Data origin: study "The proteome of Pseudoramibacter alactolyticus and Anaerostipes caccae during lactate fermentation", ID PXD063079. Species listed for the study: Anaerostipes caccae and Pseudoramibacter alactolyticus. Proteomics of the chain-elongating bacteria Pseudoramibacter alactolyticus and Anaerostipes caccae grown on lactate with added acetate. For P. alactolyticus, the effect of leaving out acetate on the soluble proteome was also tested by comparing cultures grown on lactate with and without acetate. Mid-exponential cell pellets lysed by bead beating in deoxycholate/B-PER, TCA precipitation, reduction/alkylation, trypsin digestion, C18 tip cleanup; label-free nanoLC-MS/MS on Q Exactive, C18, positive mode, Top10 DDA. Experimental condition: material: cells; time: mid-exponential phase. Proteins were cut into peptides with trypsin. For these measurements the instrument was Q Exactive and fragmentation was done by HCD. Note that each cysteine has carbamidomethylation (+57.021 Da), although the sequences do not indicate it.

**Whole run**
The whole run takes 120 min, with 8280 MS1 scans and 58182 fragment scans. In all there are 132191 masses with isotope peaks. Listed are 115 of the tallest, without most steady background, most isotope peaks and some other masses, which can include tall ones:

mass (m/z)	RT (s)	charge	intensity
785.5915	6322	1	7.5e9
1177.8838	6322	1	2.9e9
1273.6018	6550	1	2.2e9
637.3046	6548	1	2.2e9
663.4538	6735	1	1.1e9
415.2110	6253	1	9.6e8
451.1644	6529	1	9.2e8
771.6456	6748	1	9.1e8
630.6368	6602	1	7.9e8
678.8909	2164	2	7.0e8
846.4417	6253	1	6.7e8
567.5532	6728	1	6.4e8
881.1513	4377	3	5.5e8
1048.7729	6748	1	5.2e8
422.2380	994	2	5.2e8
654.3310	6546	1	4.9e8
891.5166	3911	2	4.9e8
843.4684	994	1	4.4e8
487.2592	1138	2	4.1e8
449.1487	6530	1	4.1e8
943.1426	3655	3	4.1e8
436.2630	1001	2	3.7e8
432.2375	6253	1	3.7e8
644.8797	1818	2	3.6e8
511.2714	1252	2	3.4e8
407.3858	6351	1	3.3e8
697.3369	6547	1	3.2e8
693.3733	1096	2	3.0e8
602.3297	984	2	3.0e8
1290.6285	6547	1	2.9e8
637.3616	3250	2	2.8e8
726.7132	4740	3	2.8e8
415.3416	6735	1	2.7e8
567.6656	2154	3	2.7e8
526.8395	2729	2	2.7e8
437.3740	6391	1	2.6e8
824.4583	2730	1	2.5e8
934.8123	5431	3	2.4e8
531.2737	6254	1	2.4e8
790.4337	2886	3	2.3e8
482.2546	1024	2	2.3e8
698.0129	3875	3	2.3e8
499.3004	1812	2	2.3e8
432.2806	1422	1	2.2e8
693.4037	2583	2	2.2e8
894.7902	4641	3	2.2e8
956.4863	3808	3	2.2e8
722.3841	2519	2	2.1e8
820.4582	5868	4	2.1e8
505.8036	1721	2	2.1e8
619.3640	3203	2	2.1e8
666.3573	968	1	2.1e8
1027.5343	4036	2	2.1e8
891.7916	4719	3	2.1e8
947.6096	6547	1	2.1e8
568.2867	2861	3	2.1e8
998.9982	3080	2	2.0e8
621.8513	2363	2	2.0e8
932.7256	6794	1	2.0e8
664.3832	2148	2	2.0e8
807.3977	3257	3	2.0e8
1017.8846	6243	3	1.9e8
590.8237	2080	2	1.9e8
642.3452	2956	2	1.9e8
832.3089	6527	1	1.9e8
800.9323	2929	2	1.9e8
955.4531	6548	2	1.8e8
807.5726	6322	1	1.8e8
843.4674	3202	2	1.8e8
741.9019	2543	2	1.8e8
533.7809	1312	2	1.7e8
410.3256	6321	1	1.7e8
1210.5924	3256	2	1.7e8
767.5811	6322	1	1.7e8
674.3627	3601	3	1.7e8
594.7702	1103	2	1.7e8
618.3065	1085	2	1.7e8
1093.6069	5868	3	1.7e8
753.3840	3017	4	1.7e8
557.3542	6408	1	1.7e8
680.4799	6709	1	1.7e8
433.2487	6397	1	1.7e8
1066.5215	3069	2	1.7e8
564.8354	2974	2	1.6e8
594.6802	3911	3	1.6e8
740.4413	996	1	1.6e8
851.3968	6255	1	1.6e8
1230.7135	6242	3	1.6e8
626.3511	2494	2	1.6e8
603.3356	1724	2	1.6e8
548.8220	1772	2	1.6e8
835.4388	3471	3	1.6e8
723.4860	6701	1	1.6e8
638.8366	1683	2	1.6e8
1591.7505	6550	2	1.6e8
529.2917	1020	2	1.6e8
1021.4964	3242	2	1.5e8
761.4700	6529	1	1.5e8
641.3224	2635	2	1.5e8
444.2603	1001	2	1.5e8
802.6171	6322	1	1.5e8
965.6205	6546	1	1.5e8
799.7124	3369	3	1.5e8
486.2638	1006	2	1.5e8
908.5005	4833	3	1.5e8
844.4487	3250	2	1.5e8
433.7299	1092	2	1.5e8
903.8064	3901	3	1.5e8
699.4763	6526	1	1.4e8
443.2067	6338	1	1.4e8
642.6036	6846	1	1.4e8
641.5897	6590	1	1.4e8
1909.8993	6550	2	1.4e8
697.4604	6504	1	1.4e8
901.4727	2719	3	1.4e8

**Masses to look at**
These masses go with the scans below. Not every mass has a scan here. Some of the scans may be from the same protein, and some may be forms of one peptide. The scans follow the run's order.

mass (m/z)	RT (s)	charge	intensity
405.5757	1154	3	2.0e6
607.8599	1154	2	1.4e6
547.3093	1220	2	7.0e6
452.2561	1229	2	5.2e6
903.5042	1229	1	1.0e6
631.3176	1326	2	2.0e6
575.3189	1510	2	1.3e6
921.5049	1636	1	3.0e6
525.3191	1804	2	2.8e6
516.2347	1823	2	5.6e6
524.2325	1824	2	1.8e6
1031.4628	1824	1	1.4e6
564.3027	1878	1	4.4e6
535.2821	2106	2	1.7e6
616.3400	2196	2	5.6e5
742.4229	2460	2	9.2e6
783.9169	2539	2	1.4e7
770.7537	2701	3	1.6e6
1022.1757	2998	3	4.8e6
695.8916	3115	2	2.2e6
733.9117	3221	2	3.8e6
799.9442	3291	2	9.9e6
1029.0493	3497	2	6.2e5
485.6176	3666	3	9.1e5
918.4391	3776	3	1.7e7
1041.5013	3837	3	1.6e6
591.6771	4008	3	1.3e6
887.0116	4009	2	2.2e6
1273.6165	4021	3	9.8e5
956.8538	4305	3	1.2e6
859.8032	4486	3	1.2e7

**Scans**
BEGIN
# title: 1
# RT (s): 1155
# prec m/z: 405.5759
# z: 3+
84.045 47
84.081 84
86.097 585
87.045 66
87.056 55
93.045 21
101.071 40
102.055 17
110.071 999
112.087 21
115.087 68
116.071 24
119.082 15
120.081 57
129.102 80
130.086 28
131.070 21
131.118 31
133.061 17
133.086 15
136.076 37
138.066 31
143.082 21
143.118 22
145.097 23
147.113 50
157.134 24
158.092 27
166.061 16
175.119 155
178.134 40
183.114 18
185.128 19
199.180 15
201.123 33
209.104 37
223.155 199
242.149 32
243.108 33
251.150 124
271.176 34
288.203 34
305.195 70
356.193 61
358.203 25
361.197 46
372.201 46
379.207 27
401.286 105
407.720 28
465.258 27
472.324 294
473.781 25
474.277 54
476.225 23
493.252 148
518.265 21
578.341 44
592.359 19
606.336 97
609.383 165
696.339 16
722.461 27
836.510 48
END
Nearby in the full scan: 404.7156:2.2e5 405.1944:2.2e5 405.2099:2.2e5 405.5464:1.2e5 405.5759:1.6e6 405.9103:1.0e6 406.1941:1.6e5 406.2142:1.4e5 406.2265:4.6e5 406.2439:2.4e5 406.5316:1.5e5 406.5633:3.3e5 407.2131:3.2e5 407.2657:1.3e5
Likeliest peptide: HIQNIHALIR
Match probability: 99%
Interpreted peaks: 84.045 (imm. Q-NH3), 86.097 (imm. L/I), 87.056 (imm. N), 101.071 (imm. Q), 110.071 (imm. H), 112.087 (imm. R-NH3), 157.134 (int(AL-CO)), 158.092 (y(1)-NH3), 175.119 (y(1)), 185.128 (int(AL)), 209.104 (int(HA)), 223.155 (a(2)), 242.149 (int(IQ)), 243.108 (int(QN)), 251.150 (b(2)), 271.176 (y(2)-NH3), 288.203 (y(2)), 305.195 (y(5)++), 356.193 (int(IQN)), 361.197 (b(3)-H2O), 372.201 (b(6)++), 379.207 (b(3)), 401.286 (y(3)), 407.720 (b(7)++), 465.258 (a(4)), 472.324 (y(4)), 474.277 (y(8)-NH3++), 476.225 (b(4)-NH3), 493.252 (b(4)), 578.341 (a(5)), 592.359 (y(5)-NH3), 606.336 (b(5)), 609.383 (y(5)), 722.461 (y(6)), 836.510 (y(7))

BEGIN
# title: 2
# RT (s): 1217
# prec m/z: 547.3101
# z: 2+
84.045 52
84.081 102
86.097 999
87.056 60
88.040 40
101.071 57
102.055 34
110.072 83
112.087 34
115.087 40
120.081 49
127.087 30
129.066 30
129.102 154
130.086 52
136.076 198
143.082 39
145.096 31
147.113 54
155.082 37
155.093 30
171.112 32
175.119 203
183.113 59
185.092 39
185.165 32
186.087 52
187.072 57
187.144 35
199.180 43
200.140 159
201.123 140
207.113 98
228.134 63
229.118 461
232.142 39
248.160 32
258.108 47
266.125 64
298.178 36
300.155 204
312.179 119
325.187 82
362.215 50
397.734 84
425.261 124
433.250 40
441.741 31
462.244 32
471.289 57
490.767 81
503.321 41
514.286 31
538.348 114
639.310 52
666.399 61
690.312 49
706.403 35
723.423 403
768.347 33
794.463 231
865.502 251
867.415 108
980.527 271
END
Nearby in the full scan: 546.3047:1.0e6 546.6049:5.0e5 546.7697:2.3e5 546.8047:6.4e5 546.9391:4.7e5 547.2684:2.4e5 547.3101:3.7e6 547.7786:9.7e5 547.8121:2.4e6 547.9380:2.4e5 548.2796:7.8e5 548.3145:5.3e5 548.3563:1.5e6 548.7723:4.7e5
Likeliest peptide: IDAAGQILHR
Match probability: 99%
Interpreted peaks: 84.045 (imm. Q-NH3), 86.097 (imm. L/I), 88.040 (imm. D), 101.071 (imm. Q), 110.072 (imm. H), 112.087 (imm. R-NH3), 115.087 (int(AA-CO)), 129.066 (int(AG)), 143.082 (int(AA)), 175.119 (y(1)), 186.087 (int(GQ)), 187.072 (int(DA)), 201.123 (a(2)), 229.118 (b(2)), 258.108 (int(DAA)), 300.155 (b(3)), 312.179 (y(2)), 325.187 (y(5)-NH3++), 362.215 (y(6)++), 397.734 (y(7)++), 425.261 (y(3)), 433.250 (y(8)++), 490.767 (y(9)++), 538.348 (y(4)), 666.399 (y(5)), 706.403 (y(6)-NH3), 723.423 (y(6)), 794.463 (y(7)), 865.502 (y(8)), 980.527 (y(9))

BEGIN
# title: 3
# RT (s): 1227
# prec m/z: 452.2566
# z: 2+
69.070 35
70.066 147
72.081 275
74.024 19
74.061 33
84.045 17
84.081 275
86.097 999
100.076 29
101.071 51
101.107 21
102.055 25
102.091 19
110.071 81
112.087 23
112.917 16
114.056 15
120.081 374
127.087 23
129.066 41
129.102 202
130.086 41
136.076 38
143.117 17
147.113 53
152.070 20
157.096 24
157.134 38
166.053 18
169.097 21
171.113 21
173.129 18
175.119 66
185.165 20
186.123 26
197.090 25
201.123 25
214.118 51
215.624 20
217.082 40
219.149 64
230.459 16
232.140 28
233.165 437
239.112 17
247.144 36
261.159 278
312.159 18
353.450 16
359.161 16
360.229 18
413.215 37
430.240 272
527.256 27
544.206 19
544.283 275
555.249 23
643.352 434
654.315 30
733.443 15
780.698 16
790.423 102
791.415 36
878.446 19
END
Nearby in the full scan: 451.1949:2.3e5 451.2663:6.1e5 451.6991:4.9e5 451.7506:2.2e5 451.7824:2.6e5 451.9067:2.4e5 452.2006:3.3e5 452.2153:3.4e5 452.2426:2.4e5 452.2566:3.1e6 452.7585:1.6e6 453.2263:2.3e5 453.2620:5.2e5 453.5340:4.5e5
Likeliest peptide: IFVNPTGR
Match probability: 98%
Interpreted peaks: 70.066 (imm. P), 72.081 (imm. V), 74.061 (imm. T), 86.097 (imm. L/I), 112.087 (imm. R-NH3), 120.081 (imm. F), 175.119 (y(1)), 186.123 (int(VN-CO)), 214.118 (int(VN)), 215.624 (y(4)++), 219.149 (int(FV-CO)), 232.140 (y(2)), 233.165 (a(2)), 247.144 (int(FV)), 261.159 (b(2)), 360.229 (b(3)), 413.215 (y(4)-NH3), 430.240 (y(4)), 527.256 (y(5)-NH3), 544.283 (y(5)), 643.352 (y(6)), 790.423 (y(7))

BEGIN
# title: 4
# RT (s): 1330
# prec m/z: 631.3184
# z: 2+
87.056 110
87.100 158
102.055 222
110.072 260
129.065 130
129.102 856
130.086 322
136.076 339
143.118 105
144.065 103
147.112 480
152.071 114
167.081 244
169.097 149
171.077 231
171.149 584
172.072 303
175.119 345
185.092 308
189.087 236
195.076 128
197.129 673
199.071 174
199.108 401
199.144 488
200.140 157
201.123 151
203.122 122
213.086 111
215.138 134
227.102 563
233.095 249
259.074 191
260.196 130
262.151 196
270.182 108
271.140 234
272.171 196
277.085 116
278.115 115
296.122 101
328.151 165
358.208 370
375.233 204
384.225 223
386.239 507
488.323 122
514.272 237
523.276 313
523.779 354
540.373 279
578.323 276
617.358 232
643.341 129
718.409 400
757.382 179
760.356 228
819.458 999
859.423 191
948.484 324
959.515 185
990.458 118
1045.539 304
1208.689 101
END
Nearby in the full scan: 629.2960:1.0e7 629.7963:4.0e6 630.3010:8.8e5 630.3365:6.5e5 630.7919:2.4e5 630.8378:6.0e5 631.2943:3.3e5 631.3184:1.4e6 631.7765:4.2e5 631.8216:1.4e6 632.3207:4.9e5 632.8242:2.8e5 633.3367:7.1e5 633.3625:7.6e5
Likeliest peptide: ESPETTEILSR
Match probability: 99%
Interpreted peaks: 102.055 (a(1)), 175.119 (y(1)), 189.087 (a(2)), 199.071 (b(2)-H2O), 262.151 (y(2)), 296.122 (b(3)-H2O), 328.151 (int(PET)), 358.208 (y(3)-NH3), 375.233 (y(3)), 488.323 (y(4)), 514.272 (y(9)-H2O++), 523.276 (y(9)++), 523.779 (y(9)++ isotope), 617.358 (y(5)), 718.409 (y(6)), 819.458 (y(7)), 948.484 (y(8)), 1045.539 (y(9))

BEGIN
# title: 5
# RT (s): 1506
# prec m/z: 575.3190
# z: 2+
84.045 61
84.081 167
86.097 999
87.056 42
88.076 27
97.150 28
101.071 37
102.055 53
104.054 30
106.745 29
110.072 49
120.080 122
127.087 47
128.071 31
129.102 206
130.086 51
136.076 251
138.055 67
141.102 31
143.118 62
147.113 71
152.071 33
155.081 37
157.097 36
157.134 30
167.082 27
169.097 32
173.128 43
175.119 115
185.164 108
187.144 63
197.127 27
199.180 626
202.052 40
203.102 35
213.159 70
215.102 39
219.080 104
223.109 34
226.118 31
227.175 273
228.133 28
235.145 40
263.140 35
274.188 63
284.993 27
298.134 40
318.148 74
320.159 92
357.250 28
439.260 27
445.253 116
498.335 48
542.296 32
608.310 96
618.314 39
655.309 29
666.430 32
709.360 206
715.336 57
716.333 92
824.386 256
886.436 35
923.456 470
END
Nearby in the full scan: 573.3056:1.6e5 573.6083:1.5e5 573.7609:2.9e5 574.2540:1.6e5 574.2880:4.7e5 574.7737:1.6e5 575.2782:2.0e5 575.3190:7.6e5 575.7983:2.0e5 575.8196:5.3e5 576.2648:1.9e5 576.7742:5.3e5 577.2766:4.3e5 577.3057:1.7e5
Likeliest peptide: IIVDTYGGVGR
Match probability: 99%
Interpreted peaks: 86.097 (imm. L/I), 129.102 (int(GV-CO)), 136.076 (imm. Y), 157.097 (int(GV)), 175.119 (y(1)), 185.164 (int(IV-CO)), 199.180 (a(2)), 213.159 (int(IV)), 215.102 (int(VD)), 227.175 (b(2)), 445.253 (y(5)), 608.310 (y(6)), 709.360 (y(7)), 824.386 (y(8)), 923.456 (y(9))

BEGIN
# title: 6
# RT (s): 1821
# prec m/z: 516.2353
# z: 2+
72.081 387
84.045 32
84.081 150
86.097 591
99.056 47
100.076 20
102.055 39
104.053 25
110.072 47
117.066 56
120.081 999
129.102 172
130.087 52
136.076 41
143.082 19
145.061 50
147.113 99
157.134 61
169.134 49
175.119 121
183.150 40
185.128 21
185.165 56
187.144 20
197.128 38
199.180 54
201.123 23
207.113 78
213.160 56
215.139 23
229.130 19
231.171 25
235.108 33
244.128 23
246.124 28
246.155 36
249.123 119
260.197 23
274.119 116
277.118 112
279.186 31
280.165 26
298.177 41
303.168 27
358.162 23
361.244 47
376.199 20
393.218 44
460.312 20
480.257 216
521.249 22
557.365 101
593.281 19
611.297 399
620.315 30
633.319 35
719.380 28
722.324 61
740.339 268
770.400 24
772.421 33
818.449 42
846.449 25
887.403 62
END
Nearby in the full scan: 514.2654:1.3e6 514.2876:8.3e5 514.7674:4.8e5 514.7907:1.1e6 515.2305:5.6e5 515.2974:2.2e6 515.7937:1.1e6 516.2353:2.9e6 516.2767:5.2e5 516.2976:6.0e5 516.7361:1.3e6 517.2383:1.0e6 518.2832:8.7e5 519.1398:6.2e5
Likeliest peptide: GSFEMSFAR
Match probability: 99%
Interpreted peaks: 84.045 (imm. E-H2O), 102.055 (imm. E), 104.053 (imm. M), 117.066 (a(2)), 120.081 (imm. F), 145.061 (b(2)), 175.119 (y(1)), 207.113 (int(SF-CO)), 229.130 (y(2)-NH3), 235.108 (int(SF)), 246.155 (y(2)), 249.123 (int(FE-CO)), 274.119 (b(3)-H2O), 277.118 (int(FE)), 376.199 (y(3)-NH3), 480.257 (y(4)), 593.281 (y(5)-H2O), 611.297 (y(5)), 722.324 (y(6)-H2O), 740.339 (y(6)), 887.403 (y(7))

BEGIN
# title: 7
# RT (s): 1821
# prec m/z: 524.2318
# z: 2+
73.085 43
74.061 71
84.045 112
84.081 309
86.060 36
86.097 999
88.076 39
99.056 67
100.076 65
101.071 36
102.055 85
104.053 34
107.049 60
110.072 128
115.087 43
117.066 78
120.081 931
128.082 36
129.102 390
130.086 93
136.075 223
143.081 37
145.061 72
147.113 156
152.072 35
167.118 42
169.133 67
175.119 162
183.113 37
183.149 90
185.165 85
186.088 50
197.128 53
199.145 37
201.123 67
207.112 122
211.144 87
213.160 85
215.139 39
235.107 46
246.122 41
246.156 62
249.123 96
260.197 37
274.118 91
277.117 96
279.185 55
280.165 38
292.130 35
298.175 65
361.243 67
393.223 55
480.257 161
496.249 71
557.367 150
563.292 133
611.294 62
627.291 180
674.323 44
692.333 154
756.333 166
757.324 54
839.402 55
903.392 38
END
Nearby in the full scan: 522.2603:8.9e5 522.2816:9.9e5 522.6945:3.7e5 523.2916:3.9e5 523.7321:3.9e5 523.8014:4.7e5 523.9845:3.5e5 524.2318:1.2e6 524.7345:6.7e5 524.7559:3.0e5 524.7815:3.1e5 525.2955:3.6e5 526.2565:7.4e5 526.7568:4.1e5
Relative to scan 6, this peptide measures about 15.99 Da heavier. Shared peaks include that scan's b(2), y(1), y(2) and y(4). Moved by the same mass: scan 6's y(5) to 627.291, y(6) to 756.333.
Likeliest peptide: GSFEM[Oxidation]SFAR
Match probability: 99%
Interpreted peaks: 84.045 (imm. E-H2O), 102.055 (imm. E), 104.053 (imm. M), 117.066 (a(2)), 120.081 (imm. F), 145.061 (b(2)), 175.119 (y(1)), 246.156 (y(2)), 274.118 (b(3)-H2O), 292.130 (b(3)), 393.223 (y(3)), 480.257 (y(4)), 563.292 (y(5)-CH4SO), 627.291 (y(5)), 692.333 (y(6)-CH4SO), 756.333 (y(6)), 839.402 (y(7)-CH4SO)

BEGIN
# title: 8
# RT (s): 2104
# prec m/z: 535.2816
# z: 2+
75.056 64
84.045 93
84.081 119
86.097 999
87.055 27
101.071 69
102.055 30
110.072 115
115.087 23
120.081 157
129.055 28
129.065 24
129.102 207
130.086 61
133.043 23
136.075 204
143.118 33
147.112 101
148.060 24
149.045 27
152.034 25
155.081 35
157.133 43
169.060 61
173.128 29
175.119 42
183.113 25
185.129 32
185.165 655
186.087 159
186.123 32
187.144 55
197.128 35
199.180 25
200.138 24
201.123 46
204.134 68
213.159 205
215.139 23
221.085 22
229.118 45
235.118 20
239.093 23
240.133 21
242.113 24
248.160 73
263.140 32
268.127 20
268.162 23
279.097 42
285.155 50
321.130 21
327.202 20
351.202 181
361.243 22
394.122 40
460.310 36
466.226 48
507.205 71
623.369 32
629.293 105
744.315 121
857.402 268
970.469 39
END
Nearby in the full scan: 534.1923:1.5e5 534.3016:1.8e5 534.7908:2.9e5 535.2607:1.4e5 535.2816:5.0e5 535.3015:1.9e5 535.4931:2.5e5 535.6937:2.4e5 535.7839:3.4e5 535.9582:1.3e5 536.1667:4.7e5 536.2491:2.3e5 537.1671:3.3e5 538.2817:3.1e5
Likeliest peptide: VILDYDFGK
Match probability: 99%
Interpreted peaks: 84.081 (imm. K-NH3), 86.097 (imm. L/I), 120.081 (imm. F), 129.102 (y(1)-H2O), 130.086 (y(1)-NH3), 136.075 (imm. Y), 147.112 (y(1)), 185.165 (a(2)), 186.123 (y(2)-H2O), 201.123 (int(LD-CO)), 204.134 (y(2)), 213.159 (b(2)), 229.118 (int(LD)), 279.097 (int(DY)), 351.202 (y(3)), 394.122 (int(DYD)), 466.226 (y(4)), 507.205 (int(LDYD)), 629.293 (y(5)), 744.315 (y(6)), 857.402 (y(7))

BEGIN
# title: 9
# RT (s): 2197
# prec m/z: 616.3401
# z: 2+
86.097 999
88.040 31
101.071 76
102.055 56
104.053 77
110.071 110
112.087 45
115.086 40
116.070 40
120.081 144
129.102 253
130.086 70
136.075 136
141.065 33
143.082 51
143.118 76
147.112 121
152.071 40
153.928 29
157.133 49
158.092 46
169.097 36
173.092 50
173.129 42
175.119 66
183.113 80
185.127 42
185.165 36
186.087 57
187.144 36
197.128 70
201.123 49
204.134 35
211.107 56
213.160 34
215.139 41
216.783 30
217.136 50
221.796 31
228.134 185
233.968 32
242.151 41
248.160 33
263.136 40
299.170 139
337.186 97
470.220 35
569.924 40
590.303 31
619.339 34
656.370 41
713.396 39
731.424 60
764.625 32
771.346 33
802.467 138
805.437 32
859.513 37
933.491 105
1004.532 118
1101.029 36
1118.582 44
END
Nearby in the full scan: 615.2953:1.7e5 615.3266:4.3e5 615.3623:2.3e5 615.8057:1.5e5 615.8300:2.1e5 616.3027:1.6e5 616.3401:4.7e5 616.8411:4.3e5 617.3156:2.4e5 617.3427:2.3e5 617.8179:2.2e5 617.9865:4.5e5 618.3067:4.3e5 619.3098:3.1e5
Likeliest peptide: INAMAIEQLTK
Match probability: 98%
Interpreted peaks: 86.097 (imm. L/I), 101.071 (imm. Q), 102.055 (imm. E), 104.053 (imm. M), 129.102 (y(1)-H2O), 130.086 (y(1)-NH3), 147.112 (y(1)), 157.133 (int(AI-CO)), 158.092 (int(NA-CO)), 185.127 (int(AI)), 186.087 (int(NA)), 187.144 (int(LT-CO)), 197.128 (int(LT-H2O)), 211.107 (b(2)-NH3), 215.139 (int(LT)), 228.134 (b(2)), 242.151 (int(QL)), 248.160 (y(2)), 299.170 (b(3)), 731.424 (y(6)), 802.467 (y(7)), 933.491 (y(8)), 1004.532 (y(9)), 1118.582 (y(10))

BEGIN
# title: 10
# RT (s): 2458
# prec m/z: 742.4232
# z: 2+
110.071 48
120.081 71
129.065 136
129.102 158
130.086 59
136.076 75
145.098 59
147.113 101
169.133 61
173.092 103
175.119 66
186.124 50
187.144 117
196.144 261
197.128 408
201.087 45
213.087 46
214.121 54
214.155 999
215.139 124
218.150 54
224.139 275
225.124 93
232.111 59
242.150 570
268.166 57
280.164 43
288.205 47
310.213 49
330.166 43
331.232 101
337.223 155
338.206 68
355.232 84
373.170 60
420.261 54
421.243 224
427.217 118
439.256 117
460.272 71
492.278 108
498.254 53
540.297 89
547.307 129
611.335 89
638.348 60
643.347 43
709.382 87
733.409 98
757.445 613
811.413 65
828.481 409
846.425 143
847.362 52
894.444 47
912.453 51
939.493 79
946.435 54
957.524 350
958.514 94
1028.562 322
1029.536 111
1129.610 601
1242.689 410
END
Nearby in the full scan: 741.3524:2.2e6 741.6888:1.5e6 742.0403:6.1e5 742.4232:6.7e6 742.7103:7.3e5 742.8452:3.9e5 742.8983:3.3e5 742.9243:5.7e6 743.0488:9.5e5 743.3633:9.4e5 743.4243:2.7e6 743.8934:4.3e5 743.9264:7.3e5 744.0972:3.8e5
Likeliest peptide: QIITAEAPLSELAK
Match probability: 99%
Interpreted peaks: 129.102 (y(1)-H2O), 130.086 (y(1)-NH3), 145.098 (int(TA-CO)), 147.113 (y(1)), 173.092 (int(TA)), 187.144 (int(IT-CO)), 197.128 (int(IT-H2O)), 201.087 (int(AE)), 214.155 (a(2)), 215.139 (int(IT)), 218.150 (y(2)), 224.139 (b(2)-H2O), 225.124 (b(2)-NH3), 242.150 (b(2)), 330.166 (int(LSE)), 331.232 (y(3)), 337.223 (b(3)-H2O), 338.206 (b(3)-NH3), 355.232 (b(3)), 373.170 (int(TAEA)), 427.217 (int(PLSE)), 439.256 (b(4)-NH3), 460.272 (y(4)), 547.307 (y(5)), 611.335 (int(PLSELA)), 638.348 (b(6)-H2O), 709.382 (b(7)-H2O), 733.409 (prec-H2O++), 757.445 (y(7)), 828.481 (y(8)), 957.524 (y(9)), 1028.562 (y(10)), 1129.610 (y(11)), 1242.689 (y(12))

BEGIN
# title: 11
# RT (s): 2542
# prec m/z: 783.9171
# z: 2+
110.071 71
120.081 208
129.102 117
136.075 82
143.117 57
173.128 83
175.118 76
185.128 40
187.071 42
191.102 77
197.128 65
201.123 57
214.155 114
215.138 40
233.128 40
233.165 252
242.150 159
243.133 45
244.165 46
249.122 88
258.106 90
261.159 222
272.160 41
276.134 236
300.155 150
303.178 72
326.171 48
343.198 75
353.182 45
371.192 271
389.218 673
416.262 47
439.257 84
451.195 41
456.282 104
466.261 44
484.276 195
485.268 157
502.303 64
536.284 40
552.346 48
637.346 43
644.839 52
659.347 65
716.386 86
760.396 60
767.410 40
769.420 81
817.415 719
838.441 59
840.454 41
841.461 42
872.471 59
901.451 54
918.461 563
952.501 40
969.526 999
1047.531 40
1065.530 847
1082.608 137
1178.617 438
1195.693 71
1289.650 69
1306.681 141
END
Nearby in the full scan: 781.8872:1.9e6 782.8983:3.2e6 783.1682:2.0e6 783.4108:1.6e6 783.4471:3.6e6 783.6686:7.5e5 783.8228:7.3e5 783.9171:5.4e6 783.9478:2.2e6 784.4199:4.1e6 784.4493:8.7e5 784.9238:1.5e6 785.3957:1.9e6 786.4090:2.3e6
Likeliest peptide: no confident match
Some peaks fit a peptide that may have been co-isolated: IAGELLPGVFHVSAR/2 at m/z 783.44, with 175.118 (y(1)), 185.128 (b(2)), 242.150 (b(3)), 371.192 (b(4)), 484.276 (b(5)), 716.386 (y(6)), 872.471 (y(8)), 969.526 (y(9)), 1082.608 (y(10)), 1195.693 (y(11))

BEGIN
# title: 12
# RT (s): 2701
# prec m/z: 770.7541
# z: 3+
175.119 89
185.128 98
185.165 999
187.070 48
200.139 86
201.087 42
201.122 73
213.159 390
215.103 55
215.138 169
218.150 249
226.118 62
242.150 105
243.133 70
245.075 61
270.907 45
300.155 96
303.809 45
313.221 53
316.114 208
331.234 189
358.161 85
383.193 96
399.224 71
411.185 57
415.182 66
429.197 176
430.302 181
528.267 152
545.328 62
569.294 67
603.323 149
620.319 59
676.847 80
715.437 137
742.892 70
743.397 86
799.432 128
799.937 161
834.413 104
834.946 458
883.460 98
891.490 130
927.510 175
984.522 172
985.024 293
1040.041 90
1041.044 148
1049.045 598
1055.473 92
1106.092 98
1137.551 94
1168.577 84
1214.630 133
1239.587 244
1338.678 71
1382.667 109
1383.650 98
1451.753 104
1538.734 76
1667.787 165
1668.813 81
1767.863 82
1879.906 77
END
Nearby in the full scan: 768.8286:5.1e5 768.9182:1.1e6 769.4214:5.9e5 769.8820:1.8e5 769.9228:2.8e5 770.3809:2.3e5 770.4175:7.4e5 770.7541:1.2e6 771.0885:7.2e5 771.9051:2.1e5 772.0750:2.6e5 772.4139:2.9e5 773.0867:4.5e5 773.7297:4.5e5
Likeliest peptide: VIEDAIALNRPDATDGLDVLAK isolated at M+1
Match probability: 99%
Interpreted peaks: 185.128 (int(AI)), 185.165 (a(2)), 187.070 (int(DA)), 200.139 (y(2)-H2O), 201.122 (y(2)-NH3), 213.159 (b(2)), 215.103 (int(DV)), 215.138 (int(IE-CO)), 218.150 (y(2)), 243.133 (int(IE)), 245.075 (int(ED)), 300.155 (int(DAI)), 313.221 (y(3)-H2O), 316.114 (int(EDA)), 331.234 (y(3)), 358.161 (int(IED)), 399.224 (int(DVLA)), 429.197 (int(IEDA)), 430.302 (y(4)), 528.267 (b(5)), 545.328 (y(5)), 715.437 (y(7)), 742.892 (y(14)++), 743.397 (y(14)++ isotope), 799.432 (y(15)++), 799.937 (y(15)++ isotope), 834.946 (y(16)++), 891.490 (y(17)++), 984.522 (y(19)++), 985.024 (y(19)++ isotope), 1040.041 (y(20)-H2O++), 1049.045 (y(20)++), 1214.630 (y(12))

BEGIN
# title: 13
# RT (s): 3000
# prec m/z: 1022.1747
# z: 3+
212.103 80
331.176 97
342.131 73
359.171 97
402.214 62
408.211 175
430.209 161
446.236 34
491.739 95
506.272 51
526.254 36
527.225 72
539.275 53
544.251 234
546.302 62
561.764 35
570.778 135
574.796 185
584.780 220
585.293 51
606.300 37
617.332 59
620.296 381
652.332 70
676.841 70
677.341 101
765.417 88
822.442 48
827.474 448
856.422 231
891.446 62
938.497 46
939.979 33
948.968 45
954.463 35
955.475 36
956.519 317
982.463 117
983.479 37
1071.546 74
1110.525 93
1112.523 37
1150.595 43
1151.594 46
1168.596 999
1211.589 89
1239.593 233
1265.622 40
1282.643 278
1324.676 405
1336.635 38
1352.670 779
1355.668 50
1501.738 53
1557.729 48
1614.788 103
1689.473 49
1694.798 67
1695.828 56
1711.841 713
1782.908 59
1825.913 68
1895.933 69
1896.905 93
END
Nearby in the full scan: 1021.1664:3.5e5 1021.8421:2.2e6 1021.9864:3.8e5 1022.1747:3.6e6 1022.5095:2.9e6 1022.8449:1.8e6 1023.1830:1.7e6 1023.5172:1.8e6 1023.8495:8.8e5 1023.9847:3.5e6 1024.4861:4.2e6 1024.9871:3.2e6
Likeliest peptide: RGGHPFLGCWALPGGFANPDEPLAQTAAR isolated at M+1
Match probability: 99%
Interpreted peaks: 212.103 (int(NP)), 342.131 (int(PDE)), 359.171 (int(PGGF)), 408.211 (b(4)), 430.209 (int(FANP)), 491.739 (b(9)++), 544.251 (int(PGGFAN)), 546.302 (y(5)), 584.780 (b(10)++), 617.332 (y(6)), 620.296 (b(11)++), 652.332 (b(6)), 676.841 (b(12)++), 677.341 (y(13)++), 765.417 (b(7)), 822.442 (b(8)), 827.474 (y(8)), 856.422 (y(17)++), 891.446 (b(17)++), 938.497 (y(9)-H2O), 939.979 (y(19)-NH3++), 956.519 (y(9)), 982.463 (b(9)), 1071.546 (y(10)), 1112.523 (y(21)-H2O++), 1150.595 (y(11)-H2O), 1151.594 (y(11)-H2O isotope), 1168.596 (y(11)), 1211.589 (a(11)), 1239.593 (b(11)), 1265.622 (y(12)-NH3), 1282.643 (y(12)), 1324.676 (a(12)), 1336.635 (y(13)-NH3), 1352.670 (b(12)), 1614.788 (y(16)), 1694.798 (y(17)-NH3), 1711.841 (y(17)), 1895.933 (b(18))

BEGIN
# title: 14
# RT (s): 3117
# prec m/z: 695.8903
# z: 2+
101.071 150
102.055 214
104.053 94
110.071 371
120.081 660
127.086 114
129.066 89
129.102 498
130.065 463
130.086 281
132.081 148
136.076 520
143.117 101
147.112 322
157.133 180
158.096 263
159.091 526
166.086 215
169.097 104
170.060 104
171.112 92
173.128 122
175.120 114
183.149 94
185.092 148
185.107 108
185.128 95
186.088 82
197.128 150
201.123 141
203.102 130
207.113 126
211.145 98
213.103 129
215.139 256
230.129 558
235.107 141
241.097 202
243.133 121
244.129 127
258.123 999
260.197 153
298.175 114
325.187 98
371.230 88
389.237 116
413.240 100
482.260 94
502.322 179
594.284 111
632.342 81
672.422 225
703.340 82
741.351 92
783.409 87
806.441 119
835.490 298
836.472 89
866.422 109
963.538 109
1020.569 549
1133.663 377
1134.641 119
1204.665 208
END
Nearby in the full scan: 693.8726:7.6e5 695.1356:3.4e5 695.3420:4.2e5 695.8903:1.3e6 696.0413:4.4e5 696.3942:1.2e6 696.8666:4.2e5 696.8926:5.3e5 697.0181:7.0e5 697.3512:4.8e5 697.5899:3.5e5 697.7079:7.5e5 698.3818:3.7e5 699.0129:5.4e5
Likeliest peptide: WAIGQYGLIELK
Match probability: 99%
Interpreted peaks: 101.071 (imm. Q), 102.055 (imm. E), 129.102 (y(1)-H2O), 130.086 (y(1)-NH3), 136.076 (imm. Y), 143.117 (int(IG-CO)), 147.112 (y(1)), 157.133 (int(AI-CO)), 159.091 (imm. W), 171.112 (int(IG)), 185.128 (int(AI)), 186.088 (int(GQ)), 215.139 (int(IE-CO)), 230.129 (a(2)), 243.133 (int(IE)), 258.123 (b(2)), 260.197 (y(2)), 371.230 (y(3)-H2O), 389.237 (y(3)), 413.240 (int(GLIE)), 502.322 (y(4)), 672.422 (y(6)), 835.490 (y(7)), 963.538 (y(8)), 1020.569 (y(9)), 1133.663 (y(10))

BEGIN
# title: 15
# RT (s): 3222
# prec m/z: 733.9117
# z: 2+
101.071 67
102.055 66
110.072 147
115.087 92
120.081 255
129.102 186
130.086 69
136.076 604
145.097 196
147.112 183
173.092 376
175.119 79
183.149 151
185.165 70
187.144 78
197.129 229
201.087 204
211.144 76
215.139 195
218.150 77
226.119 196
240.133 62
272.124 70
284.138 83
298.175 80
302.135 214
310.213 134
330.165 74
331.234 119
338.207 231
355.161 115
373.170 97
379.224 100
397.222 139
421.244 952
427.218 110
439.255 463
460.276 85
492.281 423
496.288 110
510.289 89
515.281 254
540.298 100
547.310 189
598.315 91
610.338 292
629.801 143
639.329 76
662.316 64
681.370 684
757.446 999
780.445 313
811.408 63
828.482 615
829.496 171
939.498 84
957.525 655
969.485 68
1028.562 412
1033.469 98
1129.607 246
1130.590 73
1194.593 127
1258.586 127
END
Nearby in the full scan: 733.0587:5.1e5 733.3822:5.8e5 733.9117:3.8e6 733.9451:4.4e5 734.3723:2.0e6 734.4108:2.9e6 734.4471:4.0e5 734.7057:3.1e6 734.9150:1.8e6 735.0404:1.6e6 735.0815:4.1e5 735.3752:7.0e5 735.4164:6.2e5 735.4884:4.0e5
Compared with scan 10, this peptide measures about 17.02 Da lighter. The peaks in common include scan 10's y(3), y(4), y(5), y(7), y(8), y(9), y(10) and y(11). Shifted by that mass: scan 10's b(3) to 338.207.
Likeliest peptide: [Gln->pyro-Glu]-QIITAEAPLSELAK
Match probability: 99%
Interpreted peaks: 101.071 (imm. Q), 102.055 (imm. E), 129.102 (y(1)-H2O), 130.086 (y(1)-NH3), 145.097 (int(TA-CO)), 147.112 (y(1)), 173.092 (int(TA)), 183.149 (int(PL-CO)), 187.144 (int(IT-CO)), 197.129 (a(2)), 201.087 (int(AE)), 211.144 (int(PL)), 215.139 (int(IT)), 218.150 (y(2)), 272.124 (int(AEA)), 298.175 (int(PLS)), 302.135 (int(TAE)), 310.213 (a(3)), 330.165 (int(LSE)), 331.234 (y(3)), 338.207 (b(3)), 373.170 (int(TAEA)), 379.224 (y(7)++), 421.244 (b(4)-H2O), 427.218 (int(PLSE)), 439.255 (b(4)), 460.276 (y(4)), 492.281 (b(5)-H2O), 510.289 (b(5)), 547.310 (y(5)), 639.329 (b(6)), 757.446 (y(7)), 828.482 (y(8)), 957.525 (y(9)), 1028.562 (y(10)), 1129.607 (y(11))

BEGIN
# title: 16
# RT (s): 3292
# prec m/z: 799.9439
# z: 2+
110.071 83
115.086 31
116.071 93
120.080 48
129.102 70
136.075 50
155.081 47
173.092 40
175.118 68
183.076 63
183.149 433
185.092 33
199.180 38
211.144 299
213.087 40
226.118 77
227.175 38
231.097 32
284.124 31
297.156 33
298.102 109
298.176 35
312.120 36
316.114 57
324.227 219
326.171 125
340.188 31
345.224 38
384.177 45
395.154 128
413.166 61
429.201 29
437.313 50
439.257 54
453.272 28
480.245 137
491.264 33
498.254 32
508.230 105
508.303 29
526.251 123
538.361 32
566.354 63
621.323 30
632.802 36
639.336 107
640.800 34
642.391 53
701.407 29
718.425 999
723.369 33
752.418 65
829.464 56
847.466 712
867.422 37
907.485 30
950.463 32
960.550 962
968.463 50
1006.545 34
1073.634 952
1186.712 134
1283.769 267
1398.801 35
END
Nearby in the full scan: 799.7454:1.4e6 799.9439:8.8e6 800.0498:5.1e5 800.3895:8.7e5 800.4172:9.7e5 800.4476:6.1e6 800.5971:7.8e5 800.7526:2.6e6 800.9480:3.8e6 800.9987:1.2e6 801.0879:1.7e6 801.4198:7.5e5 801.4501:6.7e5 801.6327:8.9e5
Likeliest peptide: EADPILLEPIYGLR
Match probability: 99%
Interpreted peaks: 136.075 (imm. Y), 173.092 (a(2)), 175.118 (y(1)), 183.076 (b(2)-H2O), 183.149 (int(PI-CO)), 185.092 (int(DP-CO)), 199.180 (int(IL-CO)), 211.144 (int(PI)), 213.087 (int(DP)), 227.175 (int(IL)), 284.124 (int(ADP)), 298.102 (b(3)-H2O), 316.114 (b(3)), 324.227 (int(PIL)), 326.171 (int(DPI)), 340.188 (int(LEP)), 345.224 (y(3)), 395.154 (b(4)-H2O), 413.166 (b(4)), 437.313 (int(PILL)), 439.257 (int(DPIL)), 453.272 (int(LLEP)), 491.264 (y(4)-NH3), 498.254 (a(5)), 526.251 (b(5)), 566.354 (int(PILLE)), 621.323 (b(6)-H2O), 639.336 (b(6)), 642.391 (y(11)++), 718.425 (y(6)), 752.418 (b(7)), 829.464 (y(7)-H2O), 847.466 (y(7)), 960.550 (y(8)), 1073.634 (y(9)), 1186.712 (y(10)), 1283.769 (y(11)), 1398.801 (y(12))

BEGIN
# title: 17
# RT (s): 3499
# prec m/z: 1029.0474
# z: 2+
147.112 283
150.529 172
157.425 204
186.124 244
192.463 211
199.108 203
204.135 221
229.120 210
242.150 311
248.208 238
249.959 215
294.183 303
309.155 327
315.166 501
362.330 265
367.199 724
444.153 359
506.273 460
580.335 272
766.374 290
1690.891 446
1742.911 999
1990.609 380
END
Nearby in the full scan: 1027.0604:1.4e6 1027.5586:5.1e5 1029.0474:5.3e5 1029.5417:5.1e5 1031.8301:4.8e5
Likeliest peptide: unknown

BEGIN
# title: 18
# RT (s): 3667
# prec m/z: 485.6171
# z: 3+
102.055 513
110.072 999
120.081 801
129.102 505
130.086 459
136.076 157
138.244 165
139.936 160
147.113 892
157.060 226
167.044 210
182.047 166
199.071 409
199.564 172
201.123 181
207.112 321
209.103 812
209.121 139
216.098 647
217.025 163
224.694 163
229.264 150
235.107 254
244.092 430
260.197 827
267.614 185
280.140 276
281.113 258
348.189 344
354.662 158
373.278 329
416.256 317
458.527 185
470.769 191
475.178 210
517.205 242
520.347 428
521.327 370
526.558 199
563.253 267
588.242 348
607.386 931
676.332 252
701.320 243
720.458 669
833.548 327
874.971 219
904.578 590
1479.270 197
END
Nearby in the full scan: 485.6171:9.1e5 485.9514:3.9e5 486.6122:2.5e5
Likeliest peptide: NEVAHAILSFILK
Match probability: 99%
Interpreted peaks: 102.055 (imm. E), 110.072 (imm. H), 120.081 (imm. F), 129.102 (y(1)-H2O), 130.086 (y(1)-NH3), 147.113 (y(1)), 201.123 (int(LS)), 207.112 (int(SF-CO)), 209.103 (int(AH)), 216.098 (a(2)), 235.107 (int(SF)), 244.092 (b(2)), 260.197 (y(2)), 280.140 (int(AHA)), 348.189 (int(LSF)), 373.278 (y(3)), 520.347 (y(4)), 521.327 (y(9)++), 607.386 (y(5)), 720.458 (y(6)), 833.548 (y(7)), 904.578 (y(8))

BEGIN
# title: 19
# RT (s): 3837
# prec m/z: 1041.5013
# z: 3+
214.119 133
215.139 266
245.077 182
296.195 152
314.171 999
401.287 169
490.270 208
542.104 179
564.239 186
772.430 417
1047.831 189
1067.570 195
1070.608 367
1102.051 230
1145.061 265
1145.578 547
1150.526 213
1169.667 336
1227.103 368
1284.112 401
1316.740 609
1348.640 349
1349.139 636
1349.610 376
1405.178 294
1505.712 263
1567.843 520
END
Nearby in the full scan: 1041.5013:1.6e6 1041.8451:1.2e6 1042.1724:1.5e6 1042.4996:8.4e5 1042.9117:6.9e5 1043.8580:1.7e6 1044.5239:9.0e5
Likeliest peptide: IAEIEDYSDYEQVNHFVNAINQEIIR
Match probability: 90%
Interpreted peaks: 214.119 (int(VN)), 245.077 (int(ED)), 314.171 (b(3)), 401.287 (y(3)), 772.430 (y(6)), 1070.608 (y(9)), 1145.061 (y(19)++), 1169.667 (y(10)), 1284.112 (y(21)++), 1316.740 (y(11)), 1348.640 (y(22)++), 1349.139 (y(22)++ isotope), 1405.178 (y(23)++), 1567.843 (y(13))

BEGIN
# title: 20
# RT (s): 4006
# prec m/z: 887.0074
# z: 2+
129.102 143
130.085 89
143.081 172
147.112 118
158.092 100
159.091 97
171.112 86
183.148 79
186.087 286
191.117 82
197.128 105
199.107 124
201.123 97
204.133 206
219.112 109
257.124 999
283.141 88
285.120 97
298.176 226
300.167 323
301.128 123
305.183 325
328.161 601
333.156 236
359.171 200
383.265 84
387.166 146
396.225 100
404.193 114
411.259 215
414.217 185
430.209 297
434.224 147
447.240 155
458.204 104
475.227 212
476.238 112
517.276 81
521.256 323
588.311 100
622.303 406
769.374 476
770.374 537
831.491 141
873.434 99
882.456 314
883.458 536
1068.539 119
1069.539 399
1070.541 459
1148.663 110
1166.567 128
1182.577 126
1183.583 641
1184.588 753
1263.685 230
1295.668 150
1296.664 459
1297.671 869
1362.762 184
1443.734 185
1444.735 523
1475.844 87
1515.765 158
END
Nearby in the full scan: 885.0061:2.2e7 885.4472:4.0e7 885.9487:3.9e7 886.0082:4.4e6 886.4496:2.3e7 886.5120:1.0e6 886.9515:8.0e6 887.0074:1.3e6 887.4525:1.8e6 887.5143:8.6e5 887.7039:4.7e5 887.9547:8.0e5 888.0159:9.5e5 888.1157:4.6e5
Likeliest peptide: TPVLVDGFISTAGALIAK
Match probability: 90%
Interpreted peaks: 129.102 (y(1)-H2O), 130.085 (y(1)-NH3), 147.112 (y(1)), 171.112 (a(2)), 199.107 (b(2)), 201.123 (y(2)-NH3), 298.176 (b(3)), 383.265 (a(4)), 411.259 (b(4)), 831.491 (y(9)), 1148.663 (y(12)), 1263.685 (y(13)), 1362.762 (y(14)), 1475.844 (y(15))

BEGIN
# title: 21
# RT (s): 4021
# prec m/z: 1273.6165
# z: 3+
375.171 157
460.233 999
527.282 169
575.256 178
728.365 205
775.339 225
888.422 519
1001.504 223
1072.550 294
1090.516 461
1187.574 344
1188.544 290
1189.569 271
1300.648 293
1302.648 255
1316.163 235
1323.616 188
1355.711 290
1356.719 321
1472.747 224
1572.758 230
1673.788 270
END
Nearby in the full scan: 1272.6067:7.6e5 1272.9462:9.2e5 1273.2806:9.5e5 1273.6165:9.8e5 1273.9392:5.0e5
Likeliest peptide: LFTSESVTEGHPDKICDQVSDAVLDAILAEDPMGR isolated at M+3
Match probability: 90%
Interpreted peaks: 460.233 (y(4)), 575.256 (y(5)), 775.339 (y(7)), 888.422 (y(8)), 1001.504 (y(9)), 1072.550 (y(10)), 1187.574 (y(11)), 1188.544 (b(11)), 1300.648 (y(12))

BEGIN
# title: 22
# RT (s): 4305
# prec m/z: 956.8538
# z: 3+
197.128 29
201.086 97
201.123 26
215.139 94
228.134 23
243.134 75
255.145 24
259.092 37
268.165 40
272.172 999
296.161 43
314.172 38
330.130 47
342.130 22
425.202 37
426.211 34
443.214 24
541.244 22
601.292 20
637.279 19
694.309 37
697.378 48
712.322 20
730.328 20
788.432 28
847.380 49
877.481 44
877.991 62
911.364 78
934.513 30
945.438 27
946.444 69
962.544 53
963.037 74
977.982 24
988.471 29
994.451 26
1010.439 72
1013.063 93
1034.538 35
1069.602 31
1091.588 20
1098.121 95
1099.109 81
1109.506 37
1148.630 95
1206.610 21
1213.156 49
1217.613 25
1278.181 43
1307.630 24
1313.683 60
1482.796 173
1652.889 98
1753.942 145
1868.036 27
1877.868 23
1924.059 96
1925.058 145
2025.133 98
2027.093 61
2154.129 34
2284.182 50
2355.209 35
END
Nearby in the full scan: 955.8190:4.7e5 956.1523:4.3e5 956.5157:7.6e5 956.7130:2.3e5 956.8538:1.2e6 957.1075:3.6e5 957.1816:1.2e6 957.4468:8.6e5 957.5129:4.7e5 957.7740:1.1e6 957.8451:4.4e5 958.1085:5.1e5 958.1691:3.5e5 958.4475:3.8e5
Likeliest peptide: ELAEETGLTGLPLTLIGVFSEPGRDPR isolated at M+1
Match probability: 90%
Interpreted peaks: 201.086 (int(AE)), 215.139 (a(2)), 243.134 (b(2)), 255.145 (y(2)-NH3), 259.092 (int(EE)), 268.165 (int(GLP)), 272.172 (y(2)), 296.161 (b(3)-H2O), 314.172 (b(3)), 330.130 (int(AEE)), 425.202 (b(4)-H2O), 426.211 (int(PGRD)), 443.214 (b(4)), 697.378 (y(6)), 712.322 (b(7)-H2O), 730.328 (b(7)), 877.481 (y(16)++), 877.991 (y(16)++ isotope), 962.544 (y(18)++), 963.037 (y(18)++ isotope), 1013.063 (y(19)++), 1069.602 (y(20)++), 1098.121 (y(21)++), 1148.630 (y(22)++), 1213.156 (y(23)++), 1753.942 (y(16)), 1924.059 (y(18)), 1925.058 (y(18) isotope), 2025.133 (y(19))

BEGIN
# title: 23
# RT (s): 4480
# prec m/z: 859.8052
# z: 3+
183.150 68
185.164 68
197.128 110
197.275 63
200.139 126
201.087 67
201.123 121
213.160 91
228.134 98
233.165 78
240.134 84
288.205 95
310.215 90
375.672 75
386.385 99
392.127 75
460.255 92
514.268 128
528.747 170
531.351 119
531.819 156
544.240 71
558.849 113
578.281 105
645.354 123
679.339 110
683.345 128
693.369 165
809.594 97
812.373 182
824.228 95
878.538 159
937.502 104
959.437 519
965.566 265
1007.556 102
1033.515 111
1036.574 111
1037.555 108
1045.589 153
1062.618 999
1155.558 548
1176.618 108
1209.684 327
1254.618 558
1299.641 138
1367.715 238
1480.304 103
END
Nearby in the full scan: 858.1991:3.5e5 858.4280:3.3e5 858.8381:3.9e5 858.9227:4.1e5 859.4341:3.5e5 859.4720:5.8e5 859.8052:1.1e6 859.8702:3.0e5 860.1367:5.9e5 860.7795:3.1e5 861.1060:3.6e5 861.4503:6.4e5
Likeliest peptide: NLANFHDFPVVIFPSFTVLSAIK isolated at M+1
Match probability: 99%
Interpreted peaks: 185.164 (int(VI-CO)), 197.128 (int(PV)), 200.139 (a(2)), 201.123 (y(4)-NH3++), 213.160 (int(VI)), 228.134 (b(2)), 528.747 (b(9)++), 531.351 (y(5)), 531.819 (y(10)++), 578.281 (b(10)++), 679.339 (b(6)-H2O), 812.373 (b(7)), 878.538 (y(8)), 959.437 (b(8)), 965.566 (y(9)), 1045.589 (y(10)-NH3), 1062.618 (y(10)), 1155.558 (b(10)), 1209.684 (y(11)), 1254.618 (b(11)), 1367.715 (b(12))

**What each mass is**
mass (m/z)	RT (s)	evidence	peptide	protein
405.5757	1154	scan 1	HIQNIHALIR	tpiA
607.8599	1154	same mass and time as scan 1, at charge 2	HIQNIHALIR	tpiA
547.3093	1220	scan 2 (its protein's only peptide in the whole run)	IDAAGQILHR	Hydrolase, NUDIX family (E6MJ69) (rests on one peptide)
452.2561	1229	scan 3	IFVNPTGR	metK
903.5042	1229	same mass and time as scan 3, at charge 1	IFVNPTGR	metK
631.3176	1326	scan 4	ESPETTEILSR	Putative restriction endonuclease domain-containing protein (E6MFP1)
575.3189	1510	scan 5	IIVDTYGGVGR	metK
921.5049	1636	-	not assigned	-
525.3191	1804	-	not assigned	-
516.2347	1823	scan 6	GSFEMSFAR	fusA
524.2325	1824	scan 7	GSFEM[Oxidation]SFAR	fusA
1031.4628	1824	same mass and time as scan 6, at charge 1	GSFEMSFAR	fusA
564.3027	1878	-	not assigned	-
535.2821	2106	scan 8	VILDYDFGK	Putative restriction endonuclease domain-containing protein (E6MFP1)
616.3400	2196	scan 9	INAMAIEQLTK	Protein phosphatase 2C (E6MJ93)
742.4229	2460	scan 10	QIITAEAPLSELAK	fusA
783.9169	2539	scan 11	not assigned	-
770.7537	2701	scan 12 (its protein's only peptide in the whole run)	VIEDAIALNRPDATDGLDVLAK isolated at M+1	cobT (rests on one peptide)
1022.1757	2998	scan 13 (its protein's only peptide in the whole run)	RGGHPFLGCWALPGGFANPDEPLAQTAAR isolated at M+1	Hydrolase, NUDIX family (E6MJ69) (rests on one peptide)
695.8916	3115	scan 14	WAIGQYGLIELK	tpiA
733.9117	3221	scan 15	[Gln->pyro-Glu]-QIITAEAPLSELAK	fusA
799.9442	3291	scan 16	EADPILLEPIYGLR	fusA
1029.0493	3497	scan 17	not assigned	-
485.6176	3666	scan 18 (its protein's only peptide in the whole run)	NEVAHAILSFILK	coaBC (rests on one peptide)
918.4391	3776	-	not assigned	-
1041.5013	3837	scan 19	IAEIEDYSDYEQVNHFVNAINQEIIR	Protein phosphatase 2C (E6MJ93)
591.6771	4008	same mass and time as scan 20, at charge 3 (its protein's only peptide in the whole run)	TPVLVDGFISTAGALIAK	cobT (rests on one peptide)
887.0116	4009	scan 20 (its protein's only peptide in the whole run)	TPVLVDGFISTAGALIAK	cobT (rests on one peptide)
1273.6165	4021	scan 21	LFTSESVTEGHPDKICDQVSDAVLDAILAEDPMGR isolated at M+3	metK
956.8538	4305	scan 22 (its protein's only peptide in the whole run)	ELAEETGLTGLPLTLIGVFSEPGRDPR isolated at M+1	Hydrolase, NUDIX family (E6MJ69) (rests on one peptide)
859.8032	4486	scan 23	NLANFHDFPVVIFPSFTVLSAIK isolated at M+1	tpiA

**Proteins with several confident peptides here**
- Scans 1, 14 and 23: 3 peptides of Triosephosphate isomerase (tpiA, E6MG41). These scans cover residues 29-51 and 170-191 of its 255 residues.
- Scans 2, 13 and 22: 3 peptides of Hydrolase, NUDIX family (HMP0721_2054, E6MJ69). These scans cover residues 47-102 and 135-144 of its 173 residues.
- Scans 3, 5 and 21: 3 peptides of S-adenosylmethionine synthase (metK, E6MFN3). These scans cover residues 4-38, 228-235 and 252-262 of its 386 residues.
- Scans 4 and 8: 2 peptides of Putative restriction endonuclease domain-containing protein (HMP0721_0802, E6MFP1). These scans cover residues 7-17 and 151-159 of its 192 residues.
- Scans 6, 7, 10, 15 and 16: 3 peptides of Elongation factor G (fusA, E6MJ20). These scans cover residues 591-604, 637-650 and 663-671 of its 704 residues.
- Scans 9 and 19: 2 peptides of Protein phosphatase 2C (HMP0721_2078, E6MJ93). These scans cover residues 62-87 and 125-135 of its 253 residues.
- Scans 12 and 20: 2 peptides of Nicotinate-nucleotide--dimethylbenzimidazole phosphoribosyltransferase (cobT, E6MHU7). These scans cover residues 223-244 and 265-282 of its 357 residues.